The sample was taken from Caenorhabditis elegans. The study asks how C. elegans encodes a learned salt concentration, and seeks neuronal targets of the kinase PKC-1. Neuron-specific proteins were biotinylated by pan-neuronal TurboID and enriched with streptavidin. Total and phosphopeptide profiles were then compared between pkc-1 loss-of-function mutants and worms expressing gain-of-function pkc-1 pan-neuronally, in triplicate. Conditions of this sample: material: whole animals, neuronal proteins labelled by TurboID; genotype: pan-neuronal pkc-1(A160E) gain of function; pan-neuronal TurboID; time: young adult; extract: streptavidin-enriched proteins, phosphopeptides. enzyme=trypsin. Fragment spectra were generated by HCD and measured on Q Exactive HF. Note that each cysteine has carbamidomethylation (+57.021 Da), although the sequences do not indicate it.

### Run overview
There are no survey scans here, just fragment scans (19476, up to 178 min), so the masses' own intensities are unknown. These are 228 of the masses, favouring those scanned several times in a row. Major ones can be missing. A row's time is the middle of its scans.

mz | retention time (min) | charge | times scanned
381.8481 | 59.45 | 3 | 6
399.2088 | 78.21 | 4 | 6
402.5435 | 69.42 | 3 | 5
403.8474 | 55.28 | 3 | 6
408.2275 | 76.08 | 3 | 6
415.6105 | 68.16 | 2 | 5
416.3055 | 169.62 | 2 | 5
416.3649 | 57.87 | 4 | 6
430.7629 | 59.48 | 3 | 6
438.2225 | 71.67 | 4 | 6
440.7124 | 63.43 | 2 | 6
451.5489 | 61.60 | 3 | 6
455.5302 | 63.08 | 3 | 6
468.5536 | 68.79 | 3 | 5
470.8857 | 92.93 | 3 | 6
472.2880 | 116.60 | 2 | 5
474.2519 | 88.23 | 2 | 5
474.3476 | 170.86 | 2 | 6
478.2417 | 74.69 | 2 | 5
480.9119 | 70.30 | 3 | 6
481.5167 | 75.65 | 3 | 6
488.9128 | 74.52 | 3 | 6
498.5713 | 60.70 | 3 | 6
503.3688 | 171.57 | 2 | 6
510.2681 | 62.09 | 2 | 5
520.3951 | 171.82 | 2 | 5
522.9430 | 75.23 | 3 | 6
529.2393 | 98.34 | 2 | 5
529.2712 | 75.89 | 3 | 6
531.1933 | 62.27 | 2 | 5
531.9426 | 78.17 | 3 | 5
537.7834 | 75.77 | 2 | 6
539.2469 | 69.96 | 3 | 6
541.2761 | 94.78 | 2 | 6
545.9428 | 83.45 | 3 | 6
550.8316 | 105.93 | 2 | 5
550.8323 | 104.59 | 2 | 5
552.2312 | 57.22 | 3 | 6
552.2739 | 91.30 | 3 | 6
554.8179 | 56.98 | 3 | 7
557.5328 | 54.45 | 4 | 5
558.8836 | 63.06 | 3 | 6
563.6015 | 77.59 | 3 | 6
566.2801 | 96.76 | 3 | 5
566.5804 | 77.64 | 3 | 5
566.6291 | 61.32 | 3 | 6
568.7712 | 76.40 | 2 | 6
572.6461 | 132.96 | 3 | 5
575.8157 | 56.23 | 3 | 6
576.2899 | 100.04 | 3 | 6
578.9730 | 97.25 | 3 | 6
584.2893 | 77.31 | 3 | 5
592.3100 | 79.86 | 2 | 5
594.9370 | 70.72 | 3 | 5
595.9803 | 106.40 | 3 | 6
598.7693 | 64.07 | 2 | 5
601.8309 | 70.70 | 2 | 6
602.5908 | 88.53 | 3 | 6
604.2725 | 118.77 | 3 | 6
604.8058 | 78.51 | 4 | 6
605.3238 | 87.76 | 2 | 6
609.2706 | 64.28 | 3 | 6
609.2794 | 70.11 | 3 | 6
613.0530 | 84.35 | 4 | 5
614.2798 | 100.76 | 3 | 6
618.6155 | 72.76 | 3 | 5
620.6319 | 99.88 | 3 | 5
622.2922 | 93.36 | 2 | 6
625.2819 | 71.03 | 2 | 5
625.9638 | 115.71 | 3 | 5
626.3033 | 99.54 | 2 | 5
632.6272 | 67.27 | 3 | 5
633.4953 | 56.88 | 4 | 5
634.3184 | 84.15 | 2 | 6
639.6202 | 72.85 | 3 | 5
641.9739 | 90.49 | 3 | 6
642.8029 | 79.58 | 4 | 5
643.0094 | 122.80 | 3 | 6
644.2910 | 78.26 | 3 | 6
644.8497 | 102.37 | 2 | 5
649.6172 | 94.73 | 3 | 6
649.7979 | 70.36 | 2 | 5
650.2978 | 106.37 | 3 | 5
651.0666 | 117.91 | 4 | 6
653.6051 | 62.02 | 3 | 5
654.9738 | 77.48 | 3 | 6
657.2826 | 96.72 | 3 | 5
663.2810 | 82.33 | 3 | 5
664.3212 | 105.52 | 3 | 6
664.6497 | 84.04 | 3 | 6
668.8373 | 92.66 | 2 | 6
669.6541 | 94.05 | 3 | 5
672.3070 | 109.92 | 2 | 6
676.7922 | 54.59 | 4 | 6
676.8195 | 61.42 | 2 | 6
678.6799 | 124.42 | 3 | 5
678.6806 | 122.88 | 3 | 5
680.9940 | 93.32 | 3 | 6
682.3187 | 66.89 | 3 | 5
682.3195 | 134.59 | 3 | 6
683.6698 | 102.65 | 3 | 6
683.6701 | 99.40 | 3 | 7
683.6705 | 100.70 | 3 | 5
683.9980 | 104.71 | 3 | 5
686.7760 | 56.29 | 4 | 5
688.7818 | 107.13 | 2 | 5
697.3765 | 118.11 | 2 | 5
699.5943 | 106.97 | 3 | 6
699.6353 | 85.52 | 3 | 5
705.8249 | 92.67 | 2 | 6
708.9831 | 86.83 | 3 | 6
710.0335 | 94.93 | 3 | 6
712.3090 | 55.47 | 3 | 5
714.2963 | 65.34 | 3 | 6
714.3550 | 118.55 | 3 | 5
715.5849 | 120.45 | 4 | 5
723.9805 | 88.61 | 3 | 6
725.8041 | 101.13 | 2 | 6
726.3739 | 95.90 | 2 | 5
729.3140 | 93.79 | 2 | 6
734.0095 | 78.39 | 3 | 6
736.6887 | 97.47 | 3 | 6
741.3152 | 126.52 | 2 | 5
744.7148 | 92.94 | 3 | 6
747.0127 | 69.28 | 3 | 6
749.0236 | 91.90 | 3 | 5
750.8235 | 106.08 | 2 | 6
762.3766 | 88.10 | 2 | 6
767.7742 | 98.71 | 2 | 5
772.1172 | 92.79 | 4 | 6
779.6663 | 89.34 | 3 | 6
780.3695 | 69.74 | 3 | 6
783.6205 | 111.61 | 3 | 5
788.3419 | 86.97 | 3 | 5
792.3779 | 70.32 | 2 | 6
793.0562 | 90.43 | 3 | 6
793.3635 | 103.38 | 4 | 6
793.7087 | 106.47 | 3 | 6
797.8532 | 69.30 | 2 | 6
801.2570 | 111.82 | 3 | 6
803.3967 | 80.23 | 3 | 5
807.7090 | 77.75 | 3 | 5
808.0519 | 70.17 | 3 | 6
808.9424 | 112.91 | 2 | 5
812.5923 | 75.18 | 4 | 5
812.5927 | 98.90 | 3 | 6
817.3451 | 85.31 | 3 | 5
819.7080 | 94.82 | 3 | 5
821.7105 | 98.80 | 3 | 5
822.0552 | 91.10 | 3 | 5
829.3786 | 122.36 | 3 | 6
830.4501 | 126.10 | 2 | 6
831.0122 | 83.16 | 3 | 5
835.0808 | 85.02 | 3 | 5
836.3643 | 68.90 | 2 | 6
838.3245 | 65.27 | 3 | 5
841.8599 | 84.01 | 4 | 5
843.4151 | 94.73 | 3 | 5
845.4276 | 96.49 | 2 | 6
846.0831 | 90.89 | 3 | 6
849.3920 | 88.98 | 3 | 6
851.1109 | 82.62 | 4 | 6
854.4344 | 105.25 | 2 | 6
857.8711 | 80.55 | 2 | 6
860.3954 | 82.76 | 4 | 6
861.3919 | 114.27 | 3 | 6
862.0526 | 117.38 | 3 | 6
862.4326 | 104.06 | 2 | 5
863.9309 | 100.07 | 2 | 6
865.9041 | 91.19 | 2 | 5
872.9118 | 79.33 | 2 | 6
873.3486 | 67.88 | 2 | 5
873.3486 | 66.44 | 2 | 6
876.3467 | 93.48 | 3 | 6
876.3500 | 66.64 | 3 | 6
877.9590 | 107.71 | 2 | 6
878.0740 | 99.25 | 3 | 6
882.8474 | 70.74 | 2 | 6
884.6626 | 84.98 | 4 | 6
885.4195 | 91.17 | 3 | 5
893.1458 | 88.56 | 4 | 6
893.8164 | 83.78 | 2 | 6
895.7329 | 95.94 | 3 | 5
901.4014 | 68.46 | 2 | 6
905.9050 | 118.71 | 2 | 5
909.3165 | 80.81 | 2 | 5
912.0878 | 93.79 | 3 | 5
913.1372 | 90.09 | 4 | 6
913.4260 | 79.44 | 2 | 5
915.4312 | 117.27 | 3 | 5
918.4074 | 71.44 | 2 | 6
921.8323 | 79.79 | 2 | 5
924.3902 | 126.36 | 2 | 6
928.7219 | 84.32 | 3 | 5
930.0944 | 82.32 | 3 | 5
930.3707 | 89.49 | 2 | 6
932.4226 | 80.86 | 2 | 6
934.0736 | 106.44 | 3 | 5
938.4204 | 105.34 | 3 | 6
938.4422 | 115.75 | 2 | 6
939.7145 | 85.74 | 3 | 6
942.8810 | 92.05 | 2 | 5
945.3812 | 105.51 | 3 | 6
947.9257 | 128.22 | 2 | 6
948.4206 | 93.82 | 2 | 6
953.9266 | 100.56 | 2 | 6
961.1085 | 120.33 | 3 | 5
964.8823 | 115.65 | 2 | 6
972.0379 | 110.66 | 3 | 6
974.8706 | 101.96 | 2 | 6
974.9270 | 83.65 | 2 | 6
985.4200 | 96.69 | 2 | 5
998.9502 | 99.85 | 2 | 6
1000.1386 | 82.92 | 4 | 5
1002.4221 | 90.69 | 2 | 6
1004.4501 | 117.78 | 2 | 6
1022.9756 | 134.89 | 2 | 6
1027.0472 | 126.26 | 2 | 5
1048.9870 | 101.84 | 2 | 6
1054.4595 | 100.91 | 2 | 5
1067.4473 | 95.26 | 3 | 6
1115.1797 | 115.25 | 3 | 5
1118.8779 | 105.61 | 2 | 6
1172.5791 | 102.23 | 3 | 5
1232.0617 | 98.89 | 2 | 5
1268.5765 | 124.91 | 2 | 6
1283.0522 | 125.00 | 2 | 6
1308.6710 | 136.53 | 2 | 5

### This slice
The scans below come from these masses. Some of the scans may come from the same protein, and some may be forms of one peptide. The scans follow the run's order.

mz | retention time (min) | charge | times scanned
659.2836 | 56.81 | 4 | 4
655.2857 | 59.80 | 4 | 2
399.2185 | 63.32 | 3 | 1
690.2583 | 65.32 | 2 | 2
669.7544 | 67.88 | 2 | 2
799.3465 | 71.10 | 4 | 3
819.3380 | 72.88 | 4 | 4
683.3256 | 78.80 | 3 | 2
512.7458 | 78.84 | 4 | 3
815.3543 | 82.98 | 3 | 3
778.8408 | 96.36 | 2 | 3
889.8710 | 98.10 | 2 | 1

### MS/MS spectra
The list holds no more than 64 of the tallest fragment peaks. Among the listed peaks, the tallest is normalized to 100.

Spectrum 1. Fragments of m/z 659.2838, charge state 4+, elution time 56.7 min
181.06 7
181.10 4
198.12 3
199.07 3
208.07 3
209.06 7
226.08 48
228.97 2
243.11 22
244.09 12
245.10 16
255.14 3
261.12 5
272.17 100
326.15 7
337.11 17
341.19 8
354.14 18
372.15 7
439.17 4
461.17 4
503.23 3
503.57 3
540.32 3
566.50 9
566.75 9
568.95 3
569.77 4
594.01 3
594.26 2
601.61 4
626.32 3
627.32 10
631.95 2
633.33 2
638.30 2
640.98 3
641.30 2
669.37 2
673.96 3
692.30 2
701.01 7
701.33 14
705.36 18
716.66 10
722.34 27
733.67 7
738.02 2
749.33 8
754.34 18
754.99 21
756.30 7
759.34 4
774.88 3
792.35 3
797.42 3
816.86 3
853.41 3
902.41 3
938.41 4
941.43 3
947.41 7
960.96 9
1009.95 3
Peptide: ENQPM[Oxidation]TDSAHPEKEEQEAKS[Phospho]PR
Confidence in the match: firm
Explained peaks: 226.08 is b2-18; 243.11 is int(NQ); 244.09 is b2; 245.10 is int(PM[Oxidation]); 255.14 is y2-17; 272.17 is y2; 341.19 is y3-98; 354.14 is b3-18; 372.15 is b3; 439.17 is y3; 461.17 is int(PM[Oxidation]TD); 503.23 is y12(3+); 540.32 is y5-98; 566.50 is y19(4+); 566.75 is y19(4+)+i; 601.61 is y15(3+); 638.30 is y5; 641.30 is y10(2+); 669.37 is y6-98; 705.36 is y12-98(2+); 749.33 is y6-18; 754.34 is y12(2+); 754.99 is y19(3+); 797.42 is y7-98; 960.96 is y17-98(2+); 1009.95 is y17(2+)

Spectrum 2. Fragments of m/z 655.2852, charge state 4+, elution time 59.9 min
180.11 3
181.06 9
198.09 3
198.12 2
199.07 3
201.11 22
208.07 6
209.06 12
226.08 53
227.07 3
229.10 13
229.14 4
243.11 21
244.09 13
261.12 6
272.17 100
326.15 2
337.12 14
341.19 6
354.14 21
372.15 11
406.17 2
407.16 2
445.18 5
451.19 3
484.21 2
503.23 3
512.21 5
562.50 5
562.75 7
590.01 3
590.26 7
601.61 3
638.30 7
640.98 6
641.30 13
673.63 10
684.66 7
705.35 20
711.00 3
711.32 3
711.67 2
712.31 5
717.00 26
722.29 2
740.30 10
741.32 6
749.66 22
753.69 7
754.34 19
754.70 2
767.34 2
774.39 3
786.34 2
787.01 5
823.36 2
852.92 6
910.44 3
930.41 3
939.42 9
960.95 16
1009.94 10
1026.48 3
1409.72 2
Relative to scan 1, this peptide measures about 15.99 Da lighter. Recurring here: scan 1's b3, y2, y5, y10(2+), y12(2+), y12(3+), y15(3+) and y17(2+). Shifted by that mass, divided by the ion's charge: scan 1's y19(3+) to 749.66, y19(4+) to 562.50.
Peptide: ENQPMTDSAHPEKEEQEAKS[Phospho]PR
Confidence in the match: firm
Explained peaks: 201.11 is int(PM-28); 226.08 is b2-18; 227.07 is b2-17; 229.10 is int(PM); 243.11 is int(NQ); 244.09 is b2; 272.17 is y2; 341.19 is y3-98; 354.14 is b3-18; 372.15 is b3; 445.18 is int(PMTD); 451.19 is b4-18; 503.23 is y12(3+); 562.50 is y19(4+); 562.75 is y19(4+)+i; 601.61 is y15(3+); 638.30 is y5; 641.30 is y10(2+); 673.63 is y17(3+); 705.35 is y12-98(2+); 749.66 is y19(3+); 754.34 is y12(2+); 767.34 is y6; 852.92 is y15-98(2+); 910.44 is y16-98(2+); 960.95 is y17-98(2+); 1009.94 is y17(2+); 1026.48 is y18-98(2+); 1409.72 is y12-98

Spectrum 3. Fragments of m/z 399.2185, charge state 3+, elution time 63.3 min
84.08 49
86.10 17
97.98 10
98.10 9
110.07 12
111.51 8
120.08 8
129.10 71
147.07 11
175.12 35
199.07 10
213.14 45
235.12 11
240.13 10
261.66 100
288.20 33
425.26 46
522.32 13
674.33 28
Peptide: STEKLDPHLR
Confidence in the match: good
Explained peaks: 84.08 is Imm-K-17; 86.10 is Imm-L/I; 110.07 is Imm-H; 175.12 is y1; 213.14 is y3(2+); 235.12 is int(PH); 261.66 is y4(2+); 288.20 is y2; 425.26 is y3; 522.32 is y4; 674.33 is b6

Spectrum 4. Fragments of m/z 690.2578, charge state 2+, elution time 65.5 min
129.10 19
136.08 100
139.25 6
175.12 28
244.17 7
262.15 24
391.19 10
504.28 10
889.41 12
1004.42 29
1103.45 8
Peptide: GGYDS[Phospho]NSDLESR
Confidence in the match: tentative
Close rivals: GGYDSNS[Phospho]DLESR, tentative
Same sequence; the site is what is uncertain.
Explained peaks for the first candidate: 136.08 is Imm-Y; 175.12 is y1; 262.15 is y2; 391.19 is y3; 504.28 is y4; 889.41 is y8-98; 1004.42 is y9-98

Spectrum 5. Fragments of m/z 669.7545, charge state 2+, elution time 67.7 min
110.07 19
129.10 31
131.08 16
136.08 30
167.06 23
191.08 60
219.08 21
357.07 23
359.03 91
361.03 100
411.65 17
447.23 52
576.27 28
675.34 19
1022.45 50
Peptide: M[Oxidation]AYS[Phospho]DVEGASGR
Confidence in the match: good
Explained peaks: 136.08 is Imm-Y; 191.08 is a2; 219.08 is b2; 447.23 is y5; 576.27 is y6; 675.34 is y7; 1022.45 is y10-98

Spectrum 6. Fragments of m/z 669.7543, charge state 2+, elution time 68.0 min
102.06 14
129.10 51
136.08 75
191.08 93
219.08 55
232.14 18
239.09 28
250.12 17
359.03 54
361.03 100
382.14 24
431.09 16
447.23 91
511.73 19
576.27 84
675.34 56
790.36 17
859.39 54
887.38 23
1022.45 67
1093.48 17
Same precursor as scan 5 and at about the same time. Recurring here: that scan's b2, y5, y6 and y7.
Peptide: M[Oxidation]AYS[Phospho]DVEGASGR
Confidence in the match: firm
Explained peaks: 102.06 is Imm-E; 136.08 is Imm-Y; 191.08 is a2; 219.08 is b2; 232.14 is y2; 382.14 is b3; 447.23 is y5; 511.73 is y10-98(2+); 576.27 is y6; 675.34 is y7; 790.36 is y8; 859.39 is y9-98; 1022.45 is y10-98; 1093.48 is y11-98

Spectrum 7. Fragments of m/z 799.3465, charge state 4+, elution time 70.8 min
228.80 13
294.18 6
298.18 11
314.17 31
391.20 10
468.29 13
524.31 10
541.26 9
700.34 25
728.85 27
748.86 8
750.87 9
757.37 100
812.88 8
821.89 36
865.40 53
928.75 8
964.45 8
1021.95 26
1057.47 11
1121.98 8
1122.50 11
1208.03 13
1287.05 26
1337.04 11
Peptide: LAEPISAGDEADS[Phospho]ESEGGGGEEHHERPPVR
Confidence in the match: fair
Close rivals: LAEPISAGDEADSES[Phospho]EGGGGEEHHERPPVR, speculative
Same sequence; the site is what is uncertain.
Explained peaks for the first candidate: 294.18 is int(PPV); 298.18 is int(PIS); 314.17 is b3; 468.29 is y4; 524.31 is b5; 541.26 is int(PISAGD); 700.34 is y12(2+); 728.85 is y13(2+); 748.86 is y14-17(2+); 757.37 is y14(2+); 812.88 is y15-18(2+); 821.89 is y15(2+); 865.40 is y16(2+); 964.45 is y18-98(2+); 1021.95 is y19-98(2+); 1057.47 is y20-98(2+); 1121.98 is y21-98(2+); 1208.03 is y23-98(2+); 1287.05 is y25-98(2+)

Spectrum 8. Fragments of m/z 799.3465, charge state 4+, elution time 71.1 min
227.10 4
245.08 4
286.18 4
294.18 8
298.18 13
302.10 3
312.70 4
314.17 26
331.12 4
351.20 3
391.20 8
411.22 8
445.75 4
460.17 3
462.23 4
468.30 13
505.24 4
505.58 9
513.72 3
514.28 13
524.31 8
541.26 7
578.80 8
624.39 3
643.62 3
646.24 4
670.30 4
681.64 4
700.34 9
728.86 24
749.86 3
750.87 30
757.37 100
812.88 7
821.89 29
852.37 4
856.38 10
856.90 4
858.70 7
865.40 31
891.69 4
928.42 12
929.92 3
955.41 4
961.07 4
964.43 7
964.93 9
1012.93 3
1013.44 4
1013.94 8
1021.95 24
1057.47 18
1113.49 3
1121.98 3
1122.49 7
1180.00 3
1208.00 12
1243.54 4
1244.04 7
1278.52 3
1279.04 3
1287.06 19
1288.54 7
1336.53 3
Peptide: LAEPISAGDEADS[Phospho]ESEGGGGEEHHERPPVR
Confidence in the match: firm
Explained peaks: 227.10 is int(EP); 245.08 is int(DE); 286.18 is a3; 294.18 is int(PPV); 298.18 is int(PIS); 302.10 is int(GDE); 312.70 is y5(2+); 314.17 is b3; 331.12 is int(SAGD); 411.22 is b4; 445.75 is y7(2+); 468.30 is y4; 505.24 is y14(3+); 514.28 is y8(2+); 524.31 is b5; 541.26 is int(PISAGD); 578.80 is y9(2+); 624.39 is y5; 700.34 is y12(2+); 728.86 is y13(2+); 757.37 is y14(2+); 812.88 is y15-18(2+); 821.89 is y15(2+); 856.90 is y16-17(2+); 865.40 is y16(2+); 929.92 is y17(2+); 961.07 is y27(3+); 964.43 is y18-98(2+); 964.93 is y18-98(2+)+i; 1021.95 is y19-98(2+); 1057.47 is y20-98(2+); 1121.98 is y21-98(2+); 1122.49 is y21-98(2+)+i; 1208.00 is y23-98(2+); 1243.54 is y24-98(2+); 1244.04 is y24-98(2+)+i; 1287.06 is y25-98(2+); 1336.53 is b13

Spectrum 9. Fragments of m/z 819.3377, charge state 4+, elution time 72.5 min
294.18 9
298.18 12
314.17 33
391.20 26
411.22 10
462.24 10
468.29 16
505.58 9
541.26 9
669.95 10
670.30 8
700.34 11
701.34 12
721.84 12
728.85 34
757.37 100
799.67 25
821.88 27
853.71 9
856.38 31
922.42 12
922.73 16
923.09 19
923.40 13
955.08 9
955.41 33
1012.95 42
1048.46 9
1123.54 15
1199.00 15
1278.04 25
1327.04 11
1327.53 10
Peptide: LAEPIS[Phospho]AGDEADS[Phospho]ESEGGGGEEHHERPPVR
Confidence in the match: speculative
Close rivals: LAEPIS[Phospho]AGDEADSES[Phospho]EGGGGEEHHERPPVR, speculative; LAEPISAGDEADS[Phospho]ES[Phospho]EGGGGEEHHERPPVR, speculative
Same sequence; the site is what is uncertain.
Explained peaks for the first candidate: 294.18 is int(PPV); 314.17 is b3; 411.22 is b4; 468.29 is y4; 700.34 is y12(2+); 728.85 is y13(2+); 757.37 is y14(2+); 821.88 is y15(2+); 1327.04 is y25-98(2+)

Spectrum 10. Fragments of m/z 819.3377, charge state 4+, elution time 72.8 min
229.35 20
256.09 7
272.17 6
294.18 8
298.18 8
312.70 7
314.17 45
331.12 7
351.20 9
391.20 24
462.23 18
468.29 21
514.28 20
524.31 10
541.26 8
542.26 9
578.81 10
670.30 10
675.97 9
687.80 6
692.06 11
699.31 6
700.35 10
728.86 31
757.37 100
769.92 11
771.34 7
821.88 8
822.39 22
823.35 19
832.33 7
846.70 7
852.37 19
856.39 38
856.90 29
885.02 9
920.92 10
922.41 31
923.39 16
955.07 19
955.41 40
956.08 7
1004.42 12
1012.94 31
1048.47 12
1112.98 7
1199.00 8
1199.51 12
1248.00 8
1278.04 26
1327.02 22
Against scan 8, this peptide measures about 79.96 Da heavier. Shared peaks include scan 8's y4, y5(2+), y8(2+), y9(2+), y12(2+), y13(2+), y14(2+) and y15(2+).
Peptide: LAEPISAGDEADS[Phospho]ES[Phospho]EGGGGEEHHERPPVR
Confidence in the match: good
Explained peaks: 294.18 is int(PPV); 298.18 is int(PIS); 312.70 is y5(2+); 314.17 is b3; 331.12 is int(SAGD); 468.29 is y4; 514.28 is y8(2+); 524.31 is b5; 541.26 is int(PISAGD); 578.81 is y9(2+); 700.35 is y12(2+); 728.86 is y13(2+); 757.37 is y14(2+); 821.88 is y15(2+); 920.92 is y17-98(2+); 1004.42 is y18-98(2+); 1248.00 is y23-98(2+); 1327.02 is y25-98(2+)

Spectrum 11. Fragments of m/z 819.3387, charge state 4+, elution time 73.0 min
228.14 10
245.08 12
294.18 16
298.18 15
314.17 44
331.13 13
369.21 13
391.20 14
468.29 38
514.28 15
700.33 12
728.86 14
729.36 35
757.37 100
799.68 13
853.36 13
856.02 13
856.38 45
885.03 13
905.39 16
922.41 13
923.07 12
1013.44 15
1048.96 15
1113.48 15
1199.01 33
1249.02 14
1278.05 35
The same precursor as scan 10 and at about the same time. A modification may sit on another residue here, which would move the fragments between the two sites. Recurring here: scan 10's b3, y4, y8(2+), y12(2+), y13(2+) and y14(2+).
Peptide: LAEPIS[Phospho]AGDEADSES[Phospho]EGGGGEEHHERPPVR
Confidence in the match: tentative
Close rivals: LAEPISAGDEADS[Phospho]ES[Phospho]EGGGGEEHHERPPVR, speculative; LAEPIS[Phospho]AGDEADS[Phospho]ESEGGGGEEHHERPPVR, speculative
Same sequence; the site is what is uncertain.
Explained peaks for the first candidate: 245.08 is int(DE); 294.18 is int(PPV); 314.17 is b3; 468.29 is y4; 514.28 is y8(2+); 700.33 is y12(2+); 728.86 is y13(2+); 757.37 is y14(2+); 856.38 is y16-98(2+); 905.39 is y16(2+); 1013.44 is y18(2+)

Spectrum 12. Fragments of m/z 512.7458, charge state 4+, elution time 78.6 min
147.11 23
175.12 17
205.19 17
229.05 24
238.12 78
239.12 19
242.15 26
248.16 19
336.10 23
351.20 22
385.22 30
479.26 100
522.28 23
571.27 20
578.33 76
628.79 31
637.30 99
Peptide: S[Phospho]PALQVVNEEEHLHHTK
Confidence in the match: firm
Explained peaks: 147.11 is y1; 238.12 is b3-98; 239.12 is int(HT); 242.15 is int(LQ); 248.16 is y2; 336.10 is b3; 351.20 is b4-98; 385.22 is y3; 479.26 is b5-98; 522.28 is y4; 571.27 is y9-18(2+); 578.33 is b6-98; 628.79 is y10-17(2+); 637.30 is y10(2+)

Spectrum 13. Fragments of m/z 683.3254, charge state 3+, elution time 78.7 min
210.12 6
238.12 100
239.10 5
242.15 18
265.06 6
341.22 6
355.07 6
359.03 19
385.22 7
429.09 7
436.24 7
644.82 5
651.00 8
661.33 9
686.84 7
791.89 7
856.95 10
Peptide: S[Phospho]PALQVVNEEEHLHHTK
Confidence in the match: good
Explained peaks: 238.12 is b3-98; 242.15 is int(LQ); 265.06 is b2; 341.22 is int(LQV); 385.22 is y3; 686.84 is y11(2+); 791.89 is y13-17(2+); 856.95 is y14(2+)

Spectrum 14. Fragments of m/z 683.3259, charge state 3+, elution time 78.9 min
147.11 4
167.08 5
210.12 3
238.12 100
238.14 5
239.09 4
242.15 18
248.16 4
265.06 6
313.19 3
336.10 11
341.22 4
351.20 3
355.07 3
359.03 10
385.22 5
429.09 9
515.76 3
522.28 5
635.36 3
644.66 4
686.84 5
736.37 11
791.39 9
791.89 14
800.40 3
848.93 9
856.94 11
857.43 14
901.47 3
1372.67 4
The same precursor as scan 13 and at about the same time. The peaks in common include scan 13's b2, y3, y11(2+) and y14(2+).
Peptide: S[Phospho]PALQVVNEEEHLHHTK
Confidence in the match: firm
Explained peaks: 147.11 is y1; 167.08 is b2-98; 238.12 is b3-98; 242.15 is int(LQ); 248.16 is y2; 265.06 is b2; 313.19 is int(ALQ); 336.10 is b3; 341.22 is int(LQV); 351.20 is b4-98; 385.22 is y3; 515.76 is y8(2+); 522.28 is y4; 635.36 is y5; 686.84 is y11(2+); 736.37 is y12(2+); 791.39 is y13-18(2+); 791.89 is y13-17(2+); 800.40 is y13(2+); 856.94 is y14(2+); 901.47 is y7; 1372.67 is y11

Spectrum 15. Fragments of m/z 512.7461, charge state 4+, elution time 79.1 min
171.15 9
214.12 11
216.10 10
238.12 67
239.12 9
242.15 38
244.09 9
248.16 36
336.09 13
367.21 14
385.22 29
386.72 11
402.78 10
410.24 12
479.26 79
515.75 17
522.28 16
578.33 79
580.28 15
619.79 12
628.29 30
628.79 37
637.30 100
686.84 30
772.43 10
The same neutral mass as scan 14, at another charge and at about the same time. The peaks in common include scan 14's b3, y2, y3, y4, y8(2+) and y11(2+).
Peptide: S[Phospho]PALQVVNEEEHLHHTK
Confidence in the match: firm
Explained peaks: 214.12 is int(VN); 216.10 is int(NE-28); 238.12 is b3-98; 239.12 is int(HT); 242.15 is int(LQ); 244.09 is int(NE); 248.16 is y2; 336.09 is b3; 367.21 is y3-18; 385.22 is y3; 386.72 is y6(2+); 410.24 is int(PALQ); 479.26 is b5-98; 515.75 is y8(2+); 522.28 is y4; 578.33 is b6-98; 580.28 is y9(2+); 628.29 is y10-18(2+); 628.79 is y10-17(2+); 637.30 is y10(2+); 686.84 is y11(2+); 772.43 is y6

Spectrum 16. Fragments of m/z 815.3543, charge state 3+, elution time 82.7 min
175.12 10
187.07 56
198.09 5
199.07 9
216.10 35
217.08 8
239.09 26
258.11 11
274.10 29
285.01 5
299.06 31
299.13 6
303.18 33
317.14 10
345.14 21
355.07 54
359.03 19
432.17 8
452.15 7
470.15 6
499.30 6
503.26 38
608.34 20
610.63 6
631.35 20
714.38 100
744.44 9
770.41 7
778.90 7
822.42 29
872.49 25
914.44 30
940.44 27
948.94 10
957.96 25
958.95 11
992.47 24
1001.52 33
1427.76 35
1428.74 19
Peptide: SAGESSS[Phospho]DSEPDTIEQLKAEQR
Confidence in the match: good
Close rivals: SAGESS[Phospho]SDSEPDTIEQLKAEQR, speculative
Same sequence; the site is what is uncertain.
Explained peaks for the first candidate: 175.12 is y1; 187.07 is int(GE); 198.09 is b3-18; 199.07 is int(ES-18); 216.10 is b3; 217.08 is int(ES); 258.11 is int(EQ); 274.10 is int(GES); 303.18 is y2; 317.14 is a4; 345.14 is b4; 432.17 is b5; 503.26 is y4; 608.34 is y10(2+); 631.35 is y5; 714.38 is y12(2+); 744.44 is y6; 778.90 is y13(2+); 822.42 is y14(2+); 872.49 is y7; 914.44 is y16-98(2+); 957.96 is y17-98(2+); 1001.52 is y8; 1427.76 is y12

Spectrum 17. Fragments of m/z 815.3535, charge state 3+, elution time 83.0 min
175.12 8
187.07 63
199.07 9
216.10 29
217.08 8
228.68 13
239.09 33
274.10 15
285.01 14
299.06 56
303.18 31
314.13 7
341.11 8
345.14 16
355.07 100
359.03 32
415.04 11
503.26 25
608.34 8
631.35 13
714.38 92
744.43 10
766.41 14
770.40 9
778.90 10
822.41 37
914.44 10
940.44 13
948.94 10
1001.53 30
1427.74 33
The same precursor as scan 16 and at about the same time. Recurring here: scan 16's y5, y6, y8, y10(2+), y12, y12(2+), y13(2+) and y14(2+).
Peptide: SAGESSS[Phospho]DSEPDTIEQLKAEQR
Confidence in the match: fair
Close rivals: SAGESS[Phospho]SDSEPDTIEQLKAEQR, speculative; SAGES[Phospho]SSDSEPDTIEQLKAEQR, speculative
Same sequence; the site is what is uncertain.
Explained peaks for the first candidate: 175.12 is y1; 187.07 is int(GE); 199.07 is int(ES-18); 216.10 is b3; 217.08 is int(ES); 274.10 is int(GES); 303.18 is y2; 314.13 is int(SEP); 345.14 is b4; 503.26 is y4; 608.34 is y10(2+); 631.35 is y5; 714.38 is y12(2+); 744.43 is y6; 778.90 is y13(2+); 822.41 is y14(2+); 914.44 is y16-98(2+); 1001.53 is y8; 1427.74 is y12

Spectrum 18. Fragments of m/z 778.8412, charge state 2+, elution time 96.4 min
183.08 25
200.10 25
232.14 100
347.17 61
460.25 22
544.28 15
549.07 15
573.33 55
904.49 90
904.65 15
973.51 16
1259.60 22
Peptide: AQGDNS[Phospho]PSFLIDGR
Confidence in the match: firm
Explained peaks: 183.08 is b2-17; 200.10 is b2; 232.14 is y2; 347.17 is y3; 460.25 is y4; 544.28 is y10-98(2+); 573.33 is y5; 904.49 is y8; 973.51 is y9-98; 1259.60 is y12-98

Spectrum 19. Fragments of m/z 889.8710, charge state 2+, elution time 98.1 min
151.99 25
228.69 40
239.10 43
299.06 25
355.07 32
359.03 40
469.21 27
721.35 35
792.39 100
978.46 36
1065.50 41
Peptide: LDS[Phospho]GNFSWASEQTTR
Confidence in the match: good
Explained peaks: 469.21 is b5-98; 721.35 is y6; 792.39 is y7; 978.46 is y8; 1065.50 is y9

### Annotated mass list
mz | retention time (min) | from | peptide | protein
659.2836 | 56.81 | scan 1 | ENQPM[Oxidation]TDSAHPEKEEQEAKS[Phospho]PR | BAI1-associated protein 3 (A0A4V0IJX7)
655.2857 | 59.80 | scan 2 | ENQPMTDSAHPEKEEQEAKS[Phospho]PR | BAI1-associated protein 3 (A0A4V0IJX7)
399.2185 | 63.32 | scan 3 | STEKLDPHLR | ctps-1
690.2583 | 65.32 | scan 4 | GGYDS[Phospho]NSDLESR (site uncertain) | gbf-1
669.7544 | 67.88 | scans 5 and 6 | M[Oxidation]AYS[Phospho]DVEGASGR | gbf-1
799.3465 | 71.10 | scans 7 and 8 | LAEPISAGDEADS[Phospho]ESEGGGGEEHHERPPVR | gbf-1
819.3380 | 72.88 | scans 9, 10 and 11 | LAEPISAGDEADS[Phospho]ES[Phospho]EGGGGEEHHERPPVR | gbf-1
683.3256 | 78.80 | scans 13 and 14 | S[Phospho]PALQVVNEEEHLHHTK | ctps-1
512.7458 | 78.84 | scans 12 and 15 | S[Phospho]PALQVVNEEEHLHHTK | ctps-1
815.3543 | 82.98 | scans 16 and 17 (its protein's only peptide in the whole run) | SAGESSS[Phospho]DSEPDTIEQLKAEQR (site uncertain) | mep-1 (rests on one peptide)
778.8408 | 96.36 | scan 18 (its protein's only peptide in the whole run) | AQGDNS[Phospho]PSFLIDGR | cla-1 (rests on one peptide)
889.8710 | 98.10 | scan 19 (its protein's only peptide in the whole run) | LDS[Phospho]GNFSWASEQTTR | rps-8 (rests on one peptide)

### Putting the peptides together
- Scans 3, 12, 13, 14 and 15: 2 peptides of CTP synthase (ctps-1, A0A8S4QD99). These scans cover residues 242-251 and 638-654 of its 690 residues.
- Scans 4, 5, 6, 7, 8, 9, 10 and 11: 3 peptides of Golgi-specific brefeldin A-resistance guanine nucleotide exchange factor 1 homolog (gbf-1, G5EGS5). These scans cover residues 295-324, 1277-1288 and 1308-1319 of its 1975 residues.